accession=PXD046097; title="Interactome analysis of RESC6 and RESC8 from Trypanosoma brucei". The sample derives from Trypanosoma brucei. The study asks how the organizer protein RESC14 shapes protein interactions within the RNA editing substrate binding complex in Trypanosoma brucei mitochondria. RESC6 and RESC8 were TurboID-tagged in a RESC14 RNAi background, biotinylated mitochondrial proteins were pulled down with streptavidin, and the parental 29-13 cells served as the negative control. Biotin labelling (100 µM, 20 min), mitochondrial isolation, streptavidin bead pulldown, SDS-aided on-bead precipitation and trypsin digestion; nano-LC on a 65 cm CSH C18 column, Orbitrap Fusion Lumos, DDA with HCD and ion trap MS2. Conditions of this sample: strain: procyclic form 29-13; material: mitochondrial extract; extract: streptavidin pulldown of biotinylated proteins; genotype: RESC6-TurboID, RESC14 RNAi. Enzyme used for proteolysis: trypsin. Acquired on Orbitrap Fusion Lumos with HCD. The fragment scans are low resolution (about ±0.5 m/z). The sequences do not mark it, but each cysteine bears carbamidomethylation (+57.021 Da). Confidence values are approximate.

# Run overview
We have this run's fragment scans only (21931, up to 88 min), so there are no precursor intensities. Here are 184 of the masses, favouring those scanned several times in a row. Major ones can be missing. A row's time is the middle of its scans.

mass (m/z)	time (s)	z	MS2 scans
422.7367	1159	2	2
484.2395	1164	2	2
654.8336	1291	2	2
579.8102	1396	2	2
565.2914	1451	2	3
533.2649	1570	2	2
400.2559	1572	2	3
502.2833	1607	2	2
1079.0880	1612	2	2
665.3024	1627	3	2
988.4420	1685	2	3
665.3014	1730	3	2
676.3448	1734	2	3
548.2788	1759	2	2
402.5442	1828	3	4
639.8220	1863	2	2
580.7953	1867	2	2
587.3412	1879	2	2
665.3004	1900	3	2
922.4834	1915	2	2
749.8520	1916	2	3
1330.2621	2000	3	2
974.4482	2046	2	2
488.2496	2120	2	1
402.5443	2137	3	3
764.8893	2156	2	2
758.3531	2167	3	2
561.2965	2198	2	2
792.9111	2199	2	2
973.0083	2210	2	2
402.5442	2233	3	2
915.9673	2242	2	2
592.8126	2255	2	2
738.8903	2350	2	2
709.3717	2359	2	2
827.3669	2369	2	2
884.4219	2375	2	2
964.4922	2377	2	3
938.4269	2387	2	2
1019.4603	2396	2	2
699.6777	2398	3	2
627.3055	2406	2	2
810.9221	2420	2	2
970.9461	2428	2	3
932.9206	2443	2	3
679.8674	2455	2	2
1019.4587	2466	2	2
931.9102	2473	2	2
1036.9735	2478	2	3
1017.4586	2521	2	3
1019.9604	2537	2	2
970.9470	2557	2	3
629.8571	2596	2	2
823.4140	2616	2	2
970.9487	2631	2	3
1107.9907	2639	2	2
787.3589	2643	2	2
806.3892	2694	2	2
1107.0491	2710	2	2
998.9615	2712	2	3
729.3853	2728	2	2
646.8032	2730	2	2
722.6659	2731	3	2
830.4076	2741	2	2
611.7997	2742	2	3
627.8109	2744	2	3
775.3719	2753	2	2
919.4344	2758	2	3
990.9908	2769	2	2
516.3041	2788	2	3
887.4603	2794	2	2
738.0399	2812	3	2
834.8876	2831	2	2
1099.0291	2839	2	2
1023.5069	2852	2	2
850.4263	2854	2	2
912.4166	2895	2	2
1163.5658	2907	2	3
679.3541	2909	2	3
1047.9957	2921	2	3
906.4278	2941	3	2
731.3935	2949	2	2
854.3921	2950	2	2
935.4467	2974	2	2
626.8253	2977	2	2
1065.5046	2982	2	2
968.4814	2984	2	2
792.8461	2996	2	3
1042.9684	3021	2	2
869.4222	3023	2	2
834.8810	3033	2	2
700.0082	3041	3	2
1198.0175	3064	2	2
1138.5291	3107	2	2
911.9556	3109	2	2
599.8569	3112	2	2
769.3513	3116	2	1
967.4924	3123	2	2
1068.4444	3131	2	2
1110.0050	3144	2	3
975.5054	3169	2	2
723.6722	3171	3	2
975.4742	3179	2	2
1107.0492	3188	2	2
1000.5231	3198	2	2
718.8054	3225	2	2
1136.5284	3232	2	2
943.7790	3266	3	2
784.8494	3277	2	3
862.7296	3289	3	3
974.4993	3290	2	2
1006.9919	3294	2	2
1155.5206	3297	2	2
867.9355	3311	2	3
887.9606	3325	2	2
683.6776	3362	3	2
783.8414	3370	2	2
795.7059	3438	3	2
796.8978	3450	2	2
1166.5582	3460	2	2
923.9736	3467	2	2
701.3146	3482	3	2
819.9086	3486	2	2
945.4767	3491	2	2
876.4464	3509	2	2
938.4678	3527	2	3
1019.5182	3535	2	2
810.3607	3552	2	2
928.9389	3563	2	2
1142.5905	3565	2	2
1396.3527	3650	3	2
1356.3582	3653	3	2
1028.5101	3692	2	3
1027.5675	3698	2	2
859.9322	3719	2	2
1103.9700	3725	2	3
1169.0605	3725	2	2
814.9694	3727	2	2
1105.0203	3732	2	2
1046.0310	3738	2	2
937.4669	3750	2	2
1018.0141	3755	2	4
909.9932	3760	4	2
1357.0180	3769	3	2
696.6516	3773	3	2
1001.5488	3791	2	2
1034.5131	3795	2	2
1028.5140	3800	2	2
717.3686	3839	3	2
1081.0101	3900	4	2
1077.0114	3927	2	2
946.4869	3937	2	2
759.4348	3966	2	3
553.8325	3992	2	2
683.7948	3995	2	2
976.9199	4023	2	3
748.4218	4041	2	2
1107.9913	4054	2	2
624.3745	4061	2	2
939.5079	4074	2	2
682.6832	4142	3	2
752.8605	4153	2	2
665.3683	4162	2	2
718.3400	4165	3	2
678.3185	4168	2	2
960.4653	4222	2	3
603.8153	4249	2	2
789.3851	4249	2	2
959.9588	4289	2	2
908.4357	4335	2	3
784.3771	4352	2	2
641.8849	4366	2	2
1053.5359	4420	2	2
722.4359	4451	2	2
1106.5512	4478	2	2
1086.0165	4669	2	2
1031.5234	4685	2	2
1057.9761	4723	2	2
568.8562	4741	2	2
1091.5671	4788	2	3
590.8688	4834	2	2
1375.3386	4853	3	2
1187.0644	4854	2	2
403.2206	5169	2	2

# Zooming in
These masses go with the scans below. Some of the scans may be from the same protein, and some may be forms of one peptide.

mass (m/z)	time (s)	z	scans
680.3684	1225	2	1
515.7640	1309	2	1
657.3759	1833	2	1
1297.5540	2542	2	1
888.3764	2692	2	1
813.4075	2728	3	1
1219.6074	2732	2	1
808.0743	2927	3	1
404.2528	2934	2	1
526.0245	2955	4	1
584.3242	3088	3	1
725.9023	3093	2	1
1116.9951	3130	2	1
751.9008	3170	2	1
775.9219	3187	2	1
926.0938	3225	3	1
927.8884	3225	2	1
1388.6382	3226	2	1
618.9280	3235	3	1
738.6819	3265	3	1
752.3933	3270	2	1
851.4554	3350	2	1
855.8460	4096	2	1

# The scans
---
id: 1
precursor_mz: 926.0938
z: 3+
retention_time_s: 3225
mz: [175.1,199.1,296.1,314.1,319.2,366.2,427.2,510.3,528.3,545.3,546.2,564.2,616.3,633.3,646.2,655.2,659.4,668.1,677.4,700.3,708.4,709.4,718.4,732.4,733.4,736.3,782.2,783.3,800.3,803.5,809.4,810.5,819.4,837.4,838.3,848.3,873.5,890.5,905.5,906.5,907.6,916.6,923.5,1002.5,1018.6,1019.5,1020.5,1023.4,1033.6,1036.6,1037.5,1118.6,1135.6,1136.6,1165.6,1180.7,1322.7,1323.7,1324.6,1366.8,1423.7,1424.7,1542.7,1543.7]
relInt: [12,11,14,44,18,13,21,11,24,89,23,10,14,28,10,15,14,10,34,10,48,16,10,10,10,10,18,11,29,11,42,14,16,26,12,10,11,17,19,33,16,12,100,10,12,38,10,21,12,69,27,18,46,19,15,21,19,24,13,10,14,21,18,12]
Peak labels: 175.1 = y1 | 319.2 = y3 | 366.2 = b3 | 528.3 = y5-NH3 | 545.3 = y5 | 546.2 = y5 isotope | 564.2 = b5 | 659.4 = b6-H2O | 677.4 = b6 | 708.4 = y6 | 709.4 = y6 isotope | 809.4 = y7 | 810.5 = y7 isotope | 819.4 = b7-H2O | 837.4 = b7 | 838.3 = b7 isotope | 905.5 = y8-H2O | 906.5 = y8-NH3 or b8-H2O | 923.5 = y8 | 1018.6 = y9-H2O | 1019.5 = y9-NH3 | 1020.5 = y9-NH3 isotope | 1023.4 = b9 | 1036.6 = y9 | 1037.5 = y9 isotope | 1118.6 = y10-NH3 | 1135.6 = y10 | 1136.6 = y10 isotope | 1542.7 = b14 | 1543.7 = b14 isotope
Putative peptide: YSDPTLCSVDTSSEVVLNTYPEGSR [confident, 99%]
From: Reiske iron-sulfur protein, mitochondrial (Tb09.211.4700, Q38D40)

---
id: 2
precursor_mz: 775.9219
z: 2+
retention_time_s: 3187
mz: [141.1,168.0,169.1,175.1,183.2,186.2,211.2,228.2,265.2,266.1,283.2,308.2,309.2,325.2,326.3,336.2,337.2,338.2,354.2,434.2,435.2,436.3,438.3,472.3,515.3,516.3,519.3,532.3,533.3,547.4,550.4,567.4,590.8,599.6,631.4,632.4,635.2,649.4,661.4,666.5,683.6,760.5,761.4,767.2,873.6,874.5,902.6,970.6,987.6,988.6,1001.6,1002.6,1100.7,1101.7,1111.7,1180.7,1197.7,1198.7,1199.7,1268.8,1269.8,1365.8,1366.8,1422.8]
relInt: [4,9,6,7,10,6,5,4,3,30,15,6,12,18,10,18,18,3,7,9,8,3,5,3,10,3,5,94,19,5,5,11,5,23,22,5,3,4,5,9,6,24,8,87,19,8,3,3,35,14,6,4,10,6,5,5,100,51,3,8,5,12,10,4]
Peak labels: 168.0 = b2-H2O | 175.1 = y1 | 186.2 = b2 | 265.2 = b3-H2O | 266.1 = b3-NH3 | 283.2 = b3 | 336.2 = b4-H2O | 354.2 = b4 | 434.2 = b5-NH3 | 515.3 = y4-NH3 | 516.3 = y4-NH3 isotope | 532.3 = y4 | 533.3 = y4 isotope | 547.4 = b6-NH3 | 599.6 = y10^2+ | 631.4 = y5 | 632.4 = y5 isotope | 635.2 = y11^2+ | 661.4 = b7-NH3 | 683.6 = y12^2+ | 760.5 = y6 | 761.4 = y6 isotope | 767.2 = precursor-H2O^2+ | 873.6 = y7 | 874.5 = y7 isotope | 902.6 = b9-H2O | 970.6 = y8-NH3 | 987.6 = y8 | 988.6 = y8 isotope | 1001.6 = b10-H2O | 1100.7 = y9 | 1101.7 = y9 isotope | 1180.7 = y10-NH3 | 1197.7 = y10 | 1198.7 = y10 isotope | 1268.8 = y11 | 1269.8 = y11 isotope | 1365.8 = y12 | 1366.8 = y12 isotope | 1422.8 = y13
Putative peptide: QGPAPLNLEVPPYR [confident, 99%]
From: Reiske iron-sulfur protein, mitochondrial (Tb09.211.4700, Q38D40)

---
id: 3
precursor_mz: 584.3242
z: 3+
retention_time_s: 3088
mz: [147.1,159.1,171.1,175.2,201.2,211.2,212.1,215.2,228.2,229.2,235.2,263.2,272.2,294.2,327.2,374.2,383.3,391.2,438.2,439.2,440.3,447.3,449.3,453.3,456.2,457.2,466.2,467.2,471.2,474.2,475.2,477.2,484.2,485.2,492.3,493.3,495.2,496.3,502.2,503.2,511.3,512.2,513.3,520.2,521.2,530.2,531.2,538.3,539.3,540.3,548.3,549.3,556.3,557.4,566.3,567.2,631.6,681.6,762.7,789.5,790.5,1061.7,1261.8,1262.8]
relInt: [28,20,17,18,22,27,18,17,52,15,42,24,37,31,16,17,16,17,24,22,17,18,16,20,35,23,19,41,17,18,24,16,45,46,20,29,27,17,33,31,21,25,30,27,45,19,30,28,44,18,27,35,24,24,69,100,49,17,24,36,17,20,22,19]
Peak labels: 147.1 = y1 | 159.1 = immonium W | 211.2 = b2-NH3 | 228.2 = b2 | 294.2 = y2 | 374.2 = b7^2+ or b3-NH3 | 391.2 = b3 | 530.2 = b10^2+ | 531.2 = y9^2+ | 631.6 = y11^2+ | 762.7 = y13^2+ | 789.5 = y6 | 790.5 = y6 isotope | 1061.7 = y9 | 1261.8 = y11 | 1262.8 = y11 isotope
Putative peptide: VQYVAEGSKPVWLFK [confident, 99%]
From: Uncharacterized protein (Tb07.13M20.420, Q57YA9)

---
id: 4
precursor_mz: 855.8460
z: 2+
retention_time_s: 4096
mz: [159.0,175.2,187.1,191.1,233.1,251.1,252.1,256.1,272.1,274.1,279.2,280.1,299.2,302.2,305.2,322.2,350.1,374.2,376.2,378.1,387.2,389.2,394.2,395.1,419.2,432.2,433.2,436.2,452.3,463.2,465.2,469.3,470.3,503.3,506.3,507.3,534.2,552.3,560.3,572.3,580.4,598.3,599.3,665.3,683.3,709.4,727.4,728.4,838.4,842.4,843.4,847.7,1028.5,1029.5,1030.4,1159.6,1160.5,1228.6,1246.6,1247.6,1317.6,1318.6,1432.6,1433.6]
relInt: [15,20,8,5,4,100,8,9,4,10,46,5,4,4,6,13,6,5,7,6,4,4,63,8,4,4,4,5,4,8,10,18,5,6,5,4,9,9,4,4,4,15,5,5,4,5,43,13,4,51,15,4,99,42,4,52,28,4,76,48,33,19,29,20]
Peak labels: 159.0 = immonium W | 175.2 = y1 | 251.1 = a2 | 279.2 = b2 | 305.2 = y2-NH3 | 322.2 = y2 | 376.2 = b3-H2O | 394.2 = b3 | 395.1 = b3 isotope | 452.3 = y3-NH3 | 465.2 = b4 | 469.3 = y3 | 470.3 = y3 isotope | 534.2 = b5-H2O | 552.3 = b5 | 598.3 = y4 | 599.3 = y4 isotope | 665.3 = b6-H2O | 683.3 = b6 | 709.4 = y5-H2O | 727.4 = y5 | 728.4 = y5 isotope | 842.4 = y6 | 843.4 = y6 isotope | 1028.5 = y7 | 1029.5 = y7 isotope | 1159.6 = y8 | 1160.5 = y8 isotope | 1228.6 = y9-H2O | 1246.6 = y9 | 1247.6 = y9 isotope | 1317.6 = y10 | 1318.6 = y10 isotope | 1432.6 = y11 | 1433.6 = y11 isotope
Putative peptide: DYDASMWDEEFFR [confident, 99%]
From: Reiske iron-sulfur protein, mitochondrial (Tb09.211.4700, Q38D40)

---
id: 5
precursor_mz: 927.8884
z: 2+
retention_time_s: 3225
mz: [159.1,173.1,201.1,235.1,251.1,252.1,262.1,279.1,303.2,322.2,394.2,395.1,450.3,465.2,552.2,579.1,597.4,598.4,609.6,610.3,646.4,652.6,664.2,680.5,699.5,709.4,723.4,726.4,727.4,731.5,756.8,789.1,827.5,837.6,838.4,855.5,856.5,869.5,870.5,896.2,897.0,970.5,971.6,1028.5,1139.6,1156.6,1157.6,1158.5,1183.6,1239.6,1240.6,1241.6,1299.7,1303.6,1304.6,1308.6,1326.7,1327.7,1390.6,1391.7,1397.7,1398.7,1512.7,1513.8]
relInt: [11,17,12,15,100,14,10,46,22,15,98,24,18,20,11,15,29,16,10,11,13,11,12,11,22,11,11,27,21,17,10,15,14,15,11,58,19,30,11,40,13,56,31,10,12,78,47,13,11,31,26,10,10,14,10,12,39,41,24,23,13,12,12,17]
Relative to scan 4, the neutral mass is about 144.08 Da heavier. Recurring here: scan 4's b2, b3, b4 and b5. Moved by the same mass: that scan's y8 to 1303.6 (y9 here), y9 to 1390.6 (y10 here).
Peak labels: 159.1 = immonium W | 251.1 = a2 | 262.1 = b2-NH3 | 279.1 = b2 | 303.2 = y2 | 394.2 = b3 | 395.1 = b3 isotope | 450.3 = y3 | 465.2 = b4 | 552.2 = b5 | 579.1 = y8^2+ | 597.4 = y4 | 652.6 = y9^2+ | 709.4 = y5-NH3 | 726.4 = y5 | 731.5 = y11^2+ | 789.1 = y12^2+ | 855.5 = y6 | 856.5 = y6 isotope | 970.5 = y7 | 971.6 = y7 isotope | 1139.6 = y8-NH3 | 1156.6 = y8 | 1157.6 = y8 isotope | 1303.6 = y9 | 1304.6 = y9 isotope | 1390.6 = y10 | 1391.7 = y10 isotope
Putative peptide: DYDASM(ox)WDEEFFRK [confident, 99%]
From: Reiske iron-sulfur protein, mitochondrial (Tb09.211.4700, Q38D40)

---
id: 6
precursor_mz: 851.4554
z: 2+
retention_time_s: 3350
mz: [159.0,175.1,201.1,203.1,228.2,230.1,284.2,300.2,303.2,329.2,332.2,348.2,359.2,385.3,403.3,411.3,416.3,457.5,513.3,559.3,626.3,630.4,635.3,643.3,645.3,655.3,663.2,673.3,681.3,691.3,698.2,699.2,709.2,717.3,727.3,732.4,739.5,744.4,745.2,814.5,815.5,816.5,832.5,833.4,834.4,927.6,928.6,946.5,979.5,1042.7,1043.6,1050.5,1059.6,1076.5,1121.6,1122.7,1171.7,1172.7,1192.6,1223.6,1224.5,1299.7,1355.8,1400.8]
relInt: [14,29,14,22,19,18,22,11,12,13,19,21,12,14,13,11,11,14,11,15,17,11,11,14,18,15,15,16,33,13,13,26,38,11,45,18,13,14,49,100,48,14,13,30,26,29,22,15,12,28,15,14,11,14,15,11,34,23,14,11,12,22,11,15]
Peak labels: 175.1 = y1 | 284.2 = b3-H2O | 359.2 = y3 | 385.3 = b4-H2O | 403.3 = b4 | 513.3 = b5-H2O | 630.4 = y6 | 643.3 = b6-NH3 | 717.3 = y7 | 814.5 = y8 | 815.5 = y8 isotope | 927.6 = y9 | 928.6 = y9 isotope | 1042.7 = y10 | 1043.6 = y10 isotope | 1171.7 = y11 | 1172.7 = y11 isotope | 1299.7 = y12 | 1400.8 = y13
Putative peptide: TSLTQEDLPSSLAALR [confident, 99%]
From: 3'-phosphate/5'-hydroxy nucleic acid ligase (Tb10.26.0830, Q389M0)

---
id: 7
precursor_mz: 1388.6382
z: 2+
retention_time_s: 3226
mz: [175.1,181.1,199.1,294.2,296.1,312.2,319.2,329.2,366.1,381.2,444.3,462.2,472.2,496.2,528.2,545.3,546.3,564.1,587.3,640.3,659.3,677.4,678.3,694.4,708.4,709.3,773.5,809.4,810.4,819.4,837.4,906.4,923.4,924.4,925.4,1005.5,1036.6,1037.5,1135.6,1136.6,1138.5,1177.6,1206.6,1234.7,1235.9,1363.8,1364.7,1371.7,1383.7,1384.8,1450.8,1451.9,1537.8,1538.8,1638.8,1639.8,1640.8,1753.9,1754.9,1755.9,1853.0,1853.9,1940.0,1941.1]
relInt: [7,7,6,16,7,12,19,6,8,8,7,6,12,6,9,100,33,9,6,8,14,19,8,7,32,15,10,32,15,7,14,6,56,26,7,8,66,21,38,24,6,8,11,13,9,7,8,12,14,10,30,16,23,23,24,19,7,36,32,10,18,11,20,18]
The same neutral mass as scan 1, at another charge and at about the same time. Shared peaks include that scan's y1, y3, y5, y6, y7, y8, y9 and y10.
Peak labels: 175.1 = y1 | 319.2 = y3 | 366.1 = b3 | 528.2 = y5-NH3 | 545.3 = y5 | 546.3 = y5 isotope | 659.3 = b6-H2O | 677.4 = b6 | 678.3 = b6 isotope | 708.4 = y6 | 709.3 = y6 isotope | 809.4 = y7 | 810.4 = y7 isotope | 819.4 = b7-H2O | 837.4 = b7 | 923.4 = y8 | 924.4 = b8 | 925.4 = b8 isotope | 1005.5 = b9-H2O | 1036.6 = y9 | 1037.5 = y9 isotope | 1135.6 = y10 | 1136.6 = y10 isotope | 1138.5 = b10 | 1234.7 = y11 | 1235.9 = y11 isotope | 1363.8 = y12 | 1364.7 = y12 isotope | 1450.8 = y13 | 1451.9 = y13 isotope | 1537.8 = y14 | 1538.8 = y14 isotope | 1638.8 = y15 | 1639.8 = y15 isotope | 1753.9 = y16 | 1754.9 = y16 isotope | 1853.0 = y17 | 1853.9 = b17 | 1940.0 = y18 | 1941.1 = y18 isotope
Putative peptide: YSDPTLCSVDTSSEVVLNTYPEGSR [confident, 99%]
From: Reiske iron-sulfur protein, mitochondrial (Tb09.211.4700, Q38D40)

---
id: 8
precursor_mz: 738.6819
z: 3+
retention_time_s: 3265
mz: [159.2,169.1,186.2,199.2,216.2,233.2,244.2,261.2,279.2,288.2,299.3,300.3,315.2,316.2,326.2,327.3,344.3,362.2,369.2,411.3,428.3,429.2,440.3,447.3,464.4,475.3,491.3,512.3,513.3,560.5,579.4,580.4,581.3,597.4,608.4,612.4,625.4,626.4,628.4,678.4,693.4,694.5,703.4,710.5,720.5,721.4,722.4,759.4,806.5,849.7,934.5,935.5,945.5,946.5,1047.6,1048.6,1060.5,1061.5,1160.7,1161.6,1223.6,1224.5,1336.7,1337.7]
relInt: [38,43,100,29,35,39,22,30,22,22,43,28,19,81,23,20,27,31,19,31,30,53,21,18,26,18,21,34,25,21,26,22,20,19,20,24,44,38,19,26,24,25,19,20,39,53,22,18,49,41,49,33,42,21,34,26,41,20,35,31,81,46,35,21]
Peak labels: 169.1 = b2-NH3 | 186.2 = b2 | 299.3 = b3 | 369.2 = y3 | 428.3 = b4-H2O | 429.2 = b4-NH3 | 597.4 = b6-NH3 | 612.4 = y5 | 759.4 = y6 | 849.7 = y14^2+ | 945.5 = y8 | 946.5 = y8 isotope | 1060.5 = y9 | 1061.5 = y9 isotope | 1223.6 = y10 | 1224.5 = y10 isotope | 1336.7 = y11 | 1337.7 = y11 isotope
Putative peptide: GQLFAPTYIYDGEFNEHGR [confident, 99%]
From: Phosphatidylinositol-4-phosphate 5-kinase related (TB927.1.740, Q4GZE4)

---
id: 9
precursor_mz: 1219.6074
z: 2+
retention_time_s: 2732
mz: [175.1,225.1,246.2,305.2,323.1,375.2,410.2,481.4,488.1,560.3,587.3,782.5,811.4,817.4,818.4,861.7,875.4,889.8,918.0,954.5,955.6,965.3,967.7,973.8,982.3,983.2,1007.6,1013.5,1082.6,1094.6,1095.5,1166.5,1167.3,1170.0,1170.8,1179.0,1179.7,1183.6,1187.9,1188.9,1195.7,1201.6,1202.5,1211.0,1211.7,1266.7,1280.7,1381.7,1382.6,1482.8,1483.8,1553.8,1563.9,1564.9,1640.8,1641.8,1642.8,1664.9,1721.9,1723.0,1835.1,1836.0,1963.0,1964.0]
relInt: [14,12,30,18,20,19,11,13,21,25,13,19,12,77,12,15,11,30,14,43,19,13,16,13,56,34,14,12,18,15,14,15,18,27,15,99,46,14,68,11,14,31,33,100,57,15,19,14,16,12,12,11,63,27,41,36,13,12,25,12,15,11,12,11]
Peak labels: 175.1 = y1 | 246.2 = y2 | 375.2 = y3 | 488.1 = b4-NH3 | 587.3 = b5-NH3 | 782.5 = y14^2+ | 817.4 = y7 | 818.4 = y7 isotope | 861.7 = y16^2+ | 875.4 = b8 | 918.0 = y17^2+ | 954.5 = y8 | 955.6 = y8 isotope | 967.7 = y18^2+ | 1082.6 = y9 | 1195.7 = y10 | 1211.0 = precursor-H2O^2+ | 1266.7 = y11 | 1563.9 = y14 | 1564.9 = y14 isotope | 1664.9 = y15 | 1721.9 = y16 | 1723.0 = y16 isotope | 1835.1 = y17 | 1836.0 = y17 isotope
Putative peptide: QM(ox)NDVLGTPLSALKHPETDEAR [confident, 99%]
From: Reiske iron-sulfur protein, mitochondrial (Tb09.211.4700, Q38D40)

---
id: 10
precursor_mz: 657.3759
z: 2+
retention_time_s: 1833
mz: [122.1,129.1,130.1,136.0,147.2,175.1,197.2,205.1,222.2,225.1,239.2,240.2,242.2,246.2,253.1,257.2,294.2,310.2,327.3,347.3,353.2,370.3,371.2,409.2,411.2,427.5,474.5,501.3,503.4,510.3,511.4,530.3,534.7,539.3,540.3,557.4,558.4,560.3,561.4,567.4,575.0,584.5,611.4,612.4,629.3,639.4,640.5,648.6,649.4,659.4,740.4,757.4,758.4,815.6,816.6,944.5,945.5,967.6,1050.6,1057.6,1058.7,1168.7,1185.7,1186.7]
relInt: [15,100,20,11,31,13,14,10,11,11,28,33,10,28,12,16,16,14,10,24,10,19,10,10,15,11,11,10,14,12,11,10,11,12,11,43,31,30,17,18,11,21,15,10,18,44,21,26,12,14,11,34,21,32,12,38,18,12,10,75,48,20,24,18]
Peak labels: 129.1 = y1-H2O | 147.2 = y1 | 239.2 = b2-H2O | 240.2 = b2-NH3 | 246.2 = y2 | 257.2 = b2 | 347.3 = y3 | 353.2 = b3-NH3 | 370.3 = b3 | 539.3 = b5-NH3 | 557.4 = y5 | 584.5 = b11^2+ or y11-H2O^2+ | 648.6 = precursor-H2O^2+ | 740.4 = b7-NH3 | 757.4 = b7 | 815.6 = y8 | 816.6 = y8 isotope | 944.5 = y9 | 945.5 = y9 isotope | 967.6 = b9 | 1050.6 = b10-H2O | 1057.6 = y10 | 1058.7 = y10 isotope | 1168.7 = y11-NH3 | 1185.7 = y11 | 1186.7 = y11 isotope
Putative peptide: KQLEGSNPLTVK [confident, 99%]
From: Reiske iron-sulfur protein, mitochondrial (Tb09.211.4700, Q38D40)

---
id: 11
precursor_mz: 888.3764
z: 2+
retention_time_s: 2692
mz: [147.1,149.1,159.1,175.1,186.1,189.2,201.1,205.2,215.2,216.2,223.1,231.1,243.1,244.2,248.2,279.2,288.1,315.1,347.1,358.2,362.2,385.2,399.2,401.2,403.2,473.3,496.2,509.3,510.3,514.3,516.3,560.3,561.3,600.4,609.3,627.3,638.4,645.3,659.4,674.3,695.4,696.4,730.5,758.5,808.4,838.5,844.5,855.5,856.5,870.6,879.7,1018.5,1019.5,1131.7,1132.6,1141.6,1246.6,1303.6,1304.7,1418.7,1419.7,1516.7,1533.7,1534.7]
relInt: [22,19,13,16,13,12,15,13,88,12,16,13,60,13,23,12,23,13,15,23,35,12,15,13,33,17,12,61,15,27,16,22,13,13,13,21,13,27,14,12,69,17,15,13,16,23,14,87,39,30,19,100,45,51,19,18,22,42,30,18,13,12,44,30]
Peak labels: 147.1 = y1 | 215.2 = a2 | 231.1 = y2-NH3 | 243.1 = b2 | 248.2 = y2 | 358.2 = b3 | 362.2 = y3 | 473.3 = b4 | 509.3 = y4 | 510.3 = y4 isotope | 627.3 = b6-H2O | 638.4 = y5 | 645.3 = b6 | 695.4 = y6 | 696.4 = y6 isotope | 758.5 = b7 | 855.5 = y7 | 856.5 = y7 isotope | 879.7 = precursor-H2O^2+ | 1018.5 = y8 | 1019.5 = y8 isotope | 1131.7 = y9 | 1132.6 = y9 isotope | 1246.6 = y10 | 1303.6 = y11 | 1304.7 = y11 isotope | 1418.7 = y12 | 1419.7 = y12 isotope | 1516.7 = y13-NH3 | 1533.7 = y13 | 1534.7 = y13 isotope
Putative peptide: LEDDGDLYCGEFNTK [confident, 99%]
From: Phosphatidylinositol-4-phosphate 5-kinase related (TB927.1.740, Q4GZE4)

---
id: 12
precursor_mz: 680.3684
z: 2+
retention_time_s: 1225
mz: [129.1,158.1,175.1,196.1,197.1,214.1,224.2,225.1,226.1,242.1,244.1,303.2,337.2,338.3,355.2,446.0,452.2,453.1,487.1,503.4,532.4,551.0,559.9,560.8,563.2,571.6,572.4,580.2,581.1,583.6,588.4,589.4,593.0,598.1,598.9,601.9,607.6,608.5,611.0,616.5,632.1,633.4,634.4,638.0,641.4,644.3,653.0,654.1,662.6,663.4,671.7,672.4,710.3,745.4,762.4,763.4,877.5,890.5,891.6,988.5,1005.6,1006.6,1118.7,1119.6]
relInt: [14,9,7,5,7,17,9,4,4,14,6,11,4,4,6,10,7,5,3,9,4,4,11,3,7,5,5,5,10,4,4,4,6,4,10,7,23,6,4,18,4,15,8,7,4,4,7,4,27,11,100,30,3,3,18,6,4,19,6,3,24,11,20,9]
Peak labels: 129.1 = a1 or y1-H2O | 226.1 = b2-H2O | 242.1 = y2-H2O | 244.1 = b2 | 607.6 = b10^2+ | 616.5 = b5 | 671.7 = precursor-H2O^2+ | 745.4 = b6
Putative peptide: RSEKDEQNLLK [leaning, 70%]; alternatively KLLFFHDFHR [doubtful, 5%]
The fragments do not clearly separate these candidates.
From: C2 domain-containing protein (Tb03.1J15.420, Q57XX5), if the peptide is right

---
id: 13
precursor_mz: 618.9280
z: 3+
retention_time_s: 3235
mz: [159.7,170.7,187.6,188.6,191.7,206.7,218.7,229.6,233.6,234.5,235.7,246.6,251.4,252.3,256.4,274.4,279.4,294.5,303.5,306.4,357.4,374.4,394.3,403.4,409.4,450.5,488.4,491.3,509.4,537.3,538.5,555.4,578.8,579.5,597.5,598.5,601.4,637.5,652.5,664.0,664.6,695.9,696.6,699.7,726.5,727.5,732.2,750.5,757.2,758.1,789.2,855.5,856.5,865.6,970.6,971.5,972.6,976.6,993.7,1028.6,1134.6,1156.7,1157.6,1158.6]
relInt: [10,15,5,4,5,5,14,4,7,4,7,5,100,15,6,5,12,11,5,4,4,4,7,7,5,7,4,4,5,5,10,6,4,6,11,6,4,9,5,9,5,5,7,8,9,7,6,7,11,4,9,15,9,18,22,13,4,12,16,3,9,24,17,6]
Same neutral mass as scan 5, at another charge and at about the same time. The peaks in common include scan 5's y4, y5, y6, y7, y8, y8^2+, y9^2+ and y12^2+.
Peak labels: 251.4 = a2 | 303.5 = y2 | 394.3 = b3 | 450.5 = y3 | 578.8 = y8^2+ | 597.5 = y4 | 598.5 = y4 isotope | 652.5 = y9^2+ | 695.9 = y10^2+ | 726.5 = y5 | 789.2 = y12^2+ | 855.5 = y6 | 856.5 = y6 isotope | 970.6 = y7 | 971.5 = y7 isotope | 1156.7 = y8 | 1157.6 = y8 isotope
Putative peptide: DYDASM(ox)WDEEFFRK [confident, 99%]
From: Reiske iron-sulfur protein, mitochondrial (Tb09.211.4700, Q38D40)

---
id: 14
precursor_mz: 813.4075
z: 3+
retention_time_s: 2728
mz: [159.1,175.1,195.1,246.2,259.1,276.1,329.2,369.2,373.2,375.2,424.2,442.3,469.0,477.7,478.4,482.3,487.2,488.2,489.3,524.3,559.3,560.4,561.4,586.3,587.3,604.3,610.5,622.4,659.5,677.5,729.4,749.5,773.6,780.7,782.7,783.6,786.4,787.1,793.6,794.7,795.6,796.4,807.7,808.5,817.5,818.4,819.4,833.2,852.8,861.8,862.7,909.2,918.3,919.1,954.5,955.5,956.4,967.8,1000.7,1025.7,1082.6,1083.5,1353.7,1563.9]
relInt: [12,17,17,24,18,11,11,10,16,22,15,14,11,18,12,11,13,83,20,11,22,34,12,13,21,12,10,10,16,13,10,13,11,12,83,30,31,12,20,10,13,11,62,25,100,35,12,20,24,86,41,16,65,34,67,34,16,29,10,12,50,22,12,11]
Same neutral mass as scan 9, in a different charge state and at about the same time. Shared peaks include that scan's y7, y8, y9, y14, y14^2+, y16^2+, y17^2+ and y18^2+.
Peak labels: 175.1 = y1 | 246.2 = y2 | 259.1 = b2-NH3 | 276.1 = b2 | 373.2 = b3-NH3 | 375.2 = y3 | 477.7 = y8^2+ | 487.2 = b4-H2O | 488.2 = b4-NH3 | 489.3 = b4-NH3 isotope | 586.3 = b5-H2O | 587.3 = b5-NH3 or b11^2+ | 604.3 = b5 | 622.4 = b12^2+ | 677.5 = y12^2+ | 773.6 = y14-H2O^2+ | 782.7 = y14^2+ | 807.7 = precursor-H2O^3+ | 817.5 = y7 | 818.4 = y7 isotope | 833.2 = y15^2+ | 861.8 = y16^2+ | 909.2 = y17-H2O^2+ | 918.3 = y17^2+ | 954.5 = y8 | 955.5 = y8 isotope | 967.8 = y18^2+ | 1082.6 = y9 | 1083.5 = y9 isotope | 1353.7 = y12 | 1563.9 = y14
Putative peptide: QM(ox)NDVLGTPLSALKHPETDEAR [confident, 99%]
From: Reiske iron-sulfur protein, mitochondrial (Tb09.211.4700, Q38D40)

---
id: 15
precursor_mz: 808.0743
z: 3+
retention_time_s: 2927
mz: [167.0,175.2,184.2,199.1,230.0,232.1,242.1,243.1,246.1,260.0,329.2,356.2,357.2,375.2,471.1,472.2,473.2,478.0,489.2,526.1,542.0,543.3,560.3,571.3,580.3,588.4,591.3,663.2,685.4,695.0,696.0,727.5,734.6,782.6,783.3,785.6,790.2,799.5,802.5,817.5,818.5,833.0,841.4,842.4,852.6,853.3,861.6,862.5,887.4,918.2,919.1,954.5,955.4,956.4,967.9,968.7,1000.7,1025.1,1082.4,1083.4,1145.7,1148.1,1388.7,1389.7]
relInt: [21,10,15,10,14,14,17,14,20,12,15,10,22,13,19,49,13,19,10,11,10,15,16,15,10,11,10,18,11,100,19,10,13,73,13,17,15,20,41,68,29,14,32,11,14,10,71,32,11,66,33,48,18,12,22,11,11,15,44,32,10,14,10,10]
Against scan 9, the neutral mass is about 16.00 Da lighter. The peaks in common include that scan's y2, y3, y7, y8, y14^2+, y16^2+, y17^2+ and y18^2+.
Peak labels: 175.2 = y1 | 232.1 = a2 | 242.1 = b2-H2O | 246.1 = y2 | 260.0 = b2 | 356.2 = b3-H2O | 357.2 = b3-NH3 or y3-H2O | 375.2 = y3 | 471.1 = b4-H2O | 472.2 = b4-NH3 or y4-H2O | 478.0 = y8^2+ | 489.2 = b4 | 542.0 = y9^2+ | 560.3 = a5 | 571.3 = b5-NH3 | 588.4 = b5 | 591.3 = y5 | 782.6 = y14^2+ | 802.5 = precursor-H2O^3+ | 817.5 = y7 | 818.5 = y7 isotope | 833.0 = y15^2+ | 841.4 = b8-H2O | 861.6 = y16^2+ | 918.2 = y17^2+ | 954.5 = y8 | 955.4 = y8 isotope | 967.9 = y18^2+ | 1082.4 = y9 or y20^2+
Putative peptide: QMNDVLGTPLSALKHPETDEAR [confident, 99%]
From: Reiske iron-sulfur protein, mitochondrial (Tb09.211.4700, Q38D40)

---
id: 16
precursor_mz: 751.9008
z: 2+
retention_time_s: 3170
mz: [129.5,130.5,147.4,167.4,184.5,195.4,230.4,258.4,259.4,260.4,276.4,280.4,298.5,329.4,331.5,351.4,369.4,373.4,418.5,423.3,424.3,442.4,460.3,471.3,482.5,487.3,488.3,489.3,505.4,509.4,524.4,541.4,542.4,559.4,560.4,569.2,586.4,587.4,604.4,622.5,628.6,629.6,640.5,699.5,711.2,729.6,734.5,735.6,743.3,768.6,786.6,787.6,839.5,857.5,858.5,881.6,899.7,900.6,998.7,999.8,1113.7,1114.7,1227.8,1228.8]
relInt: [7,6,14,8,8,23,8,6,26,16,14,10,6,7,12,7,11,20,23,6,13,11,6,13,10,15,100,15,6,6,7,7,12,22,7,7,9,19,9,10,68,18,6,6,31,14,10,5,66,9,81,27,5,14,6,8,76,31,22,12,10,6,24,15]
Relative to scan 9, the neutral mass is about 935.41 Da lighter. Shifted by that mass: scan 9's y11 to 331.5 (y3 here), y14 to 628.6 (y6 here), y15 to 729.6 (y7 here), y16 to 786.6 (y8 here), y17 to 899.7 (y9 here).
Peak labels: 276.4 = b2 | 331.5 = y3 | 373.4 = b3-NH3 | 418.5 = y4 | 487.3 = b4-H2O | 488.3 = b4-NH3 | 489.3 = b4-NH3 isotope | 505.4 = b4 | 586.4 = b5-H2O | 587.4 = b5-NH3 | 604.4 = b5 | 628.6 = y6 | 629.6 = y6 isotope | 699.5 = b6-H2O | 729.6 = y7 | 743.3 = precursor-H2O^2+ | 768.6 = y8-H2O | 786.6 = y8 | 787.6 = y8 isotope | 857.5 = b8-H2O | 881.6 = y9-H2O | 899.7 = y9 | 900.6 = y9 isotope | 998.7 = y10 | 999.8 = y10 isotope | 1113.7 = y11 | 1114.7 = y11 isotope | 1227.8 = y12 | 1228.8 = y12 isotope
Putative peptide: QM(ox)NDVLGTPLSALK [confident, 99%]
From: Reiske iron-sulfur protein, mitochondrial (Tb09.211.4700, Q38D40)

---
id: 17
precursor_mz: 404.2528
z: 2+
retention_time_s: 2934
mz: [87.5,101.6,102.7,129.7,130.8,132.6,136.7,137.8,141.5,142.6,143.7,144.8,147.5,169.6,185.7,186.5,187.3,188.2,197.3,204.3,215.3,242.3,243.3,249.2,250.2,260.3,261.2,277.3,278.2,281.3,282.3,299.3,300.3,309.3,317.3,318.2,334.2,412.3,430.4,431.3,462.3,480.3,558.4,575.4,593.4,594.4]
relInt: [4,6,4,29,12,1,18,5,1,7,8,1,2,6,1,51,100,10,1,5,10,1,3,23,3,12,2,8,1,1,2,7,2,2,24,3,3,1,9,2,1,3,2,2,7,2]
Peak labels: 187.3 = a2 | 215.3 = b2 | 243.3 = y2-NH3 | 260.3 = y2 | 299.3 = y3-H2O | 317.3 = y3 | 430.4 = y4 | 431.3 = y4 isotope | 593.4 = y5 | 594.4 = y5 isotope
Putative peptide: TIYLGKL [confident, 99%]
From: Reiske iron-sulfur protein, mitochondrial (Tb09.211.4700, Q38D40)

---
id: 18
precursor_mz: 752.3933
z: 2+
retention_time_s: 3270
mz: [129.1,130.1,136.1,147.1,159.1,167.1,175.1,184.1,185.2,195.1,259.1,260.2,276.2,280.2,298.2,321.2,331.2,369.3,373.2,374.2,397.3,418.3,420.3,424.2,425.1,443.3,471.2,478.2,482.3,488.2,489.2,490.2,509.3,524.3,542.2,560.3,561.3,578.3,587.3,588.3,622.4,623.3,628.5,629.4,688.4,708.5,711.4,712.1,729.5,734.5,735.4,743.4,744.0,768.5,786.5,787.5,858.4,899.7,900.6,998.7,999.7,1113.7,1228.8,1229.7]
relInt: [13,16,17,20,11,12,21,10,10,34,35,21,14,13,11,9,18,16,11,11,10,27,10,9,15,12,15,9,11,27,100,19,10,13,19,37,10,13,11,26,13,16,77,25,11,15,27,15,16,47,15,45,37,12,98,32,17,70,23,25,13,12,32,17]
Against scan 16, this peptide measures about 0.98 Da heavier. Recurring here: scan 16's y3, y4, y6, y7, y8, y9, y10 and y11.
Peak labels: 129.1 = y1-H2O | 130.1 = y1-NH3 | 147.1 = y1 | 259.1 = b2-NH3 | 260.2 = y2 | 276.2 = b2 | 331.2 = y3 | 373.2 = b3-H2O | 374.2 = b3-NH3 | 418.3 = y4 | 478.2 = a4 | 488.2 = b4-H2O | 489.2 = b4-NH3 | 490.2 = b4-NH3 isotope | 587.3 = b5-H2O | 588.3 = b5-NH3 | 628.5 = y6 | 629.4 = y6 isotope | 688.4 = y13^2+ | 711.4 = y7-H2O | 729.5 = y7 | 743.4 = precursor-H2O^2+ | 768.5 = y8-H2O | 786.5 = y8 | 787.5 = y8 isotope | 858.4 = b8-H2O | 899.7 = y9 | 900.6 = y9 isotope | 998.7 = y10 | 999.7 = y10 isotope | 1113.7 = y11 | 1228.8 = y12 | 1229.7 = y12 isotope
Putative peptide: QM(ox)N(deam)DVLGTPLSALK [confident, 98%]
From: Reiske iron-sulfur protein, mitochondrial (Tb09.211.4700, Q38D40)

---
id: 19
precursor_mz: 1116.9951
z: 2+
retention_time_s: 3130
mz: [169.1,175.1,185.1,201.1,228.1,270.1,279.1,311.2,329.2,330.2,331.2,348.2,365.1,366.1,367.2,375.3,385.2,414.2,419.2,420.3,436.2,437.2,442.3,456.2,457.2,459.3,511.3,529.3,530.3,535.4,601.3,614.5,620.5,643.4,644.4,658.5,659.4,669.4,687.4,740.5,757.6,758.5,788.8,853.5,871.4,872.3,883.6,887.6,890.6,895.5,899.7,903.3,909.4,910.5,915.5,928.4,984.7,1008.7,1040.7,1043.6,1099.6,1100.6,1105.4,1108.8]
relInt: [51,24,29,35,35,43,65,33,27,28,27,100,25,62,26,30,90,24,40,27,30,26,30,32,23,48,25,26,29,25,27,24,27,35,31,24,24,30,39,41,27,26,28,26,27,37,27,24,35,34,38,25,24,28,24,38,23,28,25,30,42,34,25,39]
Peak labels: none made
Putative peptide: unknown

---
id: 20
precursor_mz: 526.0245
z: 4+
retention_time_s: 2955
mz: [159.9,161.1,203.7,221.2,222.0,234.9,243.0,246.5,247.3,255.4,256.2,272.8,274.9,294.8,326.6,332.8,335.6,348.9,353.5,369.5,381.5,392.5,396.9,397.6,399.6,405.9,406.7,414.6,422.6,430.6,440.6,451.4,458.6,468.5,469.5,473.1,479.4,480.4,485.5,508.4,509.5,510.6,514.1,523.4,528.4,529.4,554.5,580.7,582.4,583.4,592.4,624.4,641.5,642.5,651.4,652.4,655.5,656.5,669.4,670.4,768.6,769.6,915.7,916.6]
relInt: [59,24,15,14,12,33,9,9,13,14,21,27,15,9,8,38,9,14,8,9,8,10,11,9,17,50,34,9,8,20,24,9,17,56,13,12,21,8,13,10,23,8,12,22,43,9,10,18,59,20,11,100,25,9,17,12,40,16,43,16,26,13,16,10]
Peak labels: 234.9 = b4^2+ | 381.5 = y10-H2O^3+ | 458.6 = y8^2+ | 468.5 = b4 | 469.5 = b4 isotope | 580.7 = y10^2+ | 582.4 = b5 | 583.4 = b5 isotope | 641.5 = a6 | 651.4 = b6-H2O | 655.5 = y6 | 656.5 = y6 isotope | 669.4 = b6 | 670.4 = b6 isotope | 768.6 = y7 | 769.6 = y7 isotope | 915.7 = y8 | 916.6 = y8 isotope
Putative peptide: DRPVNSWSDEFLKPPVSK [confident, 99%]
From: Reiske iron-sulfur protein, mitochondrial (Tb09.211.4700, Q38D40)

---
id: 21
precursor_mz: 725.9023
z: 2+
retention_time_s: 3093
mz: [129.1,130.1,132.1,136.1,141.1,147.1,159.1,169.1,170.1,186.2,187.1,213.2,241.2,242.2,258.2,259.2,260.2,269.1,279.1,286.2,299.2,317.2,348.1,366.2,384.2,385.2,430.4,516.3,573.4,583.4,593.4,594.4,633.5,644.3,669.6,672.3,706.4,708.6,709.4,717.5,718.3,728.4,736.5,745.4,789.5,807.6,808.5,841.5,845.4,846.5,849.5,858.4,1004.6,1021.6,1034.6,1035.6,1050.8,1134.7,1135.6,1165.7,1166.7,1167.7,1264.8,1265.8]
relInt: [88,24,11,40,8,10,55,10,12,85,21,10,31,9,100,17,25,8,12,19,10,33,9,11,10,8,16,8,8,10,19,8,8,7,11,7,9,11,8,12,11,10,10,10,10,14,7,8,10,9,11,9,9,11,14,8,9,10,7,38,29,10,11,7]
Against scan 17, this peptide measures about 643.30 Da heavier. Recurring here: scan 17's y2, y3, y4 and y5. Moved by the same mass: that scan's b2 to 858.4 (b7 here).
Peak labels: 132.1 = y1 | 136.1 = immonium Y | 258.2 = a2 | 260.2 = y2 | 286.2 = b2 | 299.2 = y3-H2O | 317.2 = y3 | 430.4 = y4 | 516.3 = b4 | 583.4 = y10^2+ | 593.4 = y5 | 594.4 = y5 isotope | 644.3 = b5 | 706.4 = y6 | 728.4 = b6-NH3 | 745.4 = b6 | 807.6 = y7 | 808.5 = y7 isotope | 841.5 = b7-NH3 | 858.4 = b7 | 1004.6 = b8-NH3 | 1021.6 = b8 | 1050.8 = y9 | 1134.7 = b9 | 1135.6 = b9 isotope | 1165.7 = y10 | 1166.7 = y10 isotope | 1264.8 = y11 | 1265.8 = y11 isotope
Putative peptide: WVDDKTIYLGKL [confident, 99%]
From: Reiske iron-sulfur protein, mitochondrial (Tb09.211.4700, Q38D40)

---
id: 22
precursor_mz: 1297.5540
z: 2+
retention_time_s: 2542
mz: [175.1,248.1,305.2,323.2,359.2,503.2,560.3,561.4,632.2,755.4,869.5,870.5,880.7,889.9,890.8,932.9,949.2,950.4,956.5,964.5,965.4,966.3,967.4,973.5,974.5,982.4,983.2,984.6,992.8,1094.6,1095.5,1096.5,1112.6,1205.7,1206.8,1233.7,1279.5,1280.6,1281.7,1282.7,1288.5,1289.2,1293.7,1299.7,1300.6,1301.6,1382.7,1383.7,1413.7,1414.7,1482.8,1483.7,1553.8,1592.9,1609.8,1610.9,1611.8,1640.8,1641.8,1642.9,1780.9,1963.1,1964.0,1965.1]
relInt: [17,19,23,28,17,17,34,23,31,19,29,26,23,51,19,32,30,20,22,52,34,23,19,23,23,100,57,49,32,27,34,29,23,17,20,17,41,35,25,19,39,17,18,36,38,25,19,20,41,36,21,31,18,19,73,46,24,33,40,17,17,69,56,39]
Peak labels: 248.1 = y2 | 359.2 = y3-NH3 | 503.2 = b5-H2O | 632.2 = b6-H2O | 755.4 = y6 | 869.5 = y7 | 956.5 = a9 | 984.6 = y8 | 1094.6 = y9-H2O or y18^2+ | 1112.6 = y9 | 1288.5 = precursor-H2O^2+ | 1413.7 = y11 | 1414.7 = y11 isotope | 1592.9 = y13-NH3 | 1609.8 = y13 | 1610.9 = y13 isotope | 1780.9 = y15
Putative peptide: GTCSDEYGNPVDWQDNHELQTK selected as M+1 [fairly confident, 90%]
From: Phosphatidylinositol-4-phosphate 5-kinase related (TB927.1.740, Q4GZE4)

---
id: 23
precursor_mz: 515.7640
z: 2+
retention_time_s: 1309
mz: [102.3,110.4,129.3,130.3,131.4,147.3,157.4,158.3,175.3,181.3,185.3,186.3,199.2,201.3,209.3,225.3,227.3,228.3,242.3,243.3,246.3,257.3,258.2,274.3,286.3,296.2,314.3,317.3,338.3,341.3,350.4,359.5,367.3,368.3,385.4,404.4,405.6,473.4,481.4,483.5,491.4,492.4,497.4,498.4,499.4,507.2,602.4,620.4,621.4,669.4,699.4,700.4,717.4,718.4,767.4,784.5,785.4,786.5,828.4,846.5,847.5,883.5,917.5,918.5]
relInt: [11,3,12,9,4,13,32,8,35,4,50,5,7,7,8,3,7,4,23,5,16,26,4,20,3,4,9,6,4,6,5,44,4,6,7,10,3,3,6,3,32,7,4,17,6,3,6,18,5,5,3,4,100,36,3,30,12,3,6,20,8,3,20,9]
Peak labels: 157.4 = a2 or y1-H2O | 175.3 = y1 | 185.3 = b2 | 246.3 = y2 or y5^2+ | 286.3 = a3 | 296.2 = b3-H2O | 314.3 = b3 | 317.3 = y3 | 359.5 = y7^2+ | 404.4 = y4 | 473.4 = y5-H2O | 491.4 = y5 | 492.4 = y5 isotope | 602.4 = y6-H2O | 620.4 = y6 | 621.4 = y6 isotope | 699.4 = y7-H2O | 700.4 = y7-NH3 | 717.4 = y7 | 718.4 = y7 isotope | 767.4 = b8-H2O | 846.5 = y8 | 847.5 = y8 isotope | 917.5 = y9 | 918.5 = y9 isotope
Putative peptide: IAEPESSAAR [confident, 99%]
From: DUF423 domain-containing protein (Tb11.02.5480, Q384Q7)

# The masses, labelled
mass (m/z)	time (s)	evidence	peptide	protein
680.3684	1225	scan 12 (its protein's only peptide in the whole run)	RSEKDEQNLLK (uncertain)	Tb03.1J15.420, if the peptide is right (rests on one peptide)
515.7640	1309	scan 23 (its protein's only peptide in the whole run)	IAEPESSAAR	DUF423 domain-containing protein (Q384Q7) (rests on one peptide)
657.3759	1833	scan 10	KQLEGSNPLTVK	Reiske iron-sulfur protein, mitochondrial (Q38D40)
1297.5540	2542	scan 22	GTCSDEYGNPVDWQDNHELQTK selected as M+1	TB927.1.740
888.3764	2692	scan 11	LEDDGDLYCGEFNTK	TB927.1.740
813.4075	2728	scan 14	QM(ox)NDVLGTPLSALKHPETDEAR	Reiske iron-sulfur protein, mitochondrial (Q38D40)
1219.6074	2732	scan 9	QM(ox)NDVLGTPLSALKHPETDEAR	Reiske iron-sulfur protein, mitochondrial (Q38D40)
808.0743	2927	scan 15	QMNDVLGTPLSALKHPETDEAR	Reiske iron-sulfur protein, mitochondrial (Q38D40)
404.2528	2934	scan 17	TIYLGKL	Reiske iron-sulfur protein, mitochondrial (Q38D40)
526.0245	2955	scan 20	DRPVNSWSDEFLKPPVSK	Reiske iron-sulfur protein, mitochondrial (Q38D40)
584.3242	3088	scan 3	VQYVAEGSKPVWLFK	Tb07.13M20.420
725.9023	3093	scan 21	WVDDKTIYLGKL	Reiske iron-sulfur protein, mitochondrial (Q38D40)
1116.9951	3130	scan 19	unassigned	-
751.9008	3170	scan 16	QM(ox)NDVLGTPLSALK	Reiske iron-sulfur protein, mitochondrial (Q38D40)
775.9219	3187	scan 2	QGPAPLNLEVPPYR	Reiske iron-sulfur protein, mitochondrial (Q38D40)
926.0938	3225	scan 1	YSDPTLCSVDTSSEVVLNTYPEGSR	Reiske iron-sulfur protein, mitochondrial (Q38D40)
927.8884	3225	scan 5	DYDASM(ox)WDEEFFRK	Reiske iron-sulfur protein, mitochondrial (Q38D40)
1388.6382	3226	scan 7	YSDPTLCSVDTSSEVVLNTYPEGSR	Reiske iron-sulfur protein, mitochondrial (Q38D40)
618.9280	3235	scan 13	DYDASM(ox)WDEEFFRK	Reiske iron-sulfur protein, mitochondrial (Q38D40)
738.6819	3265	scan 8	GQLFAPTYIYDGEFNEHGR	TB927.1.740
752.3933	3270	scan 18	QM(ox)N(deam)DVLGTPLSALK	Reiske iron-sulfur protein, mitochondrial (Q38D40)
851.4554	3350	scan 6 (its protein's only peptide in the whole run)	TSLTQEDLPSSLAALR	3'-phosphate/5'-hydroxy nucleic acid ligase (Q389M0) (rests on one peptide)
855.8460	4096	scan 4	DYDASMWDEEFFR	Reiske iron-sulfur protein, mitochondrial (Q38D40)

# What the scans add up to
- Scans 1, 2, 4, 5, 7, 9, 10, 13, 14, 15, 16, 17, 18, 20 and 21: 10 peptides of Reiske iron-sulfur protein, mitochondrial (Tb09.211.4700, Q38D40). These scans cover residues 23-52, 64-88, 102-115, 203-224 and 272-297 of its 297 residues.
- Scans 8, 11 and 22: 3 peptides of Phosphatidylinositol-4-phosphate 5-kinase related (TB927.1.740, Q4GZE4). These scans cover residues 62-76, 198-216 and 246-267 of its 435 residues.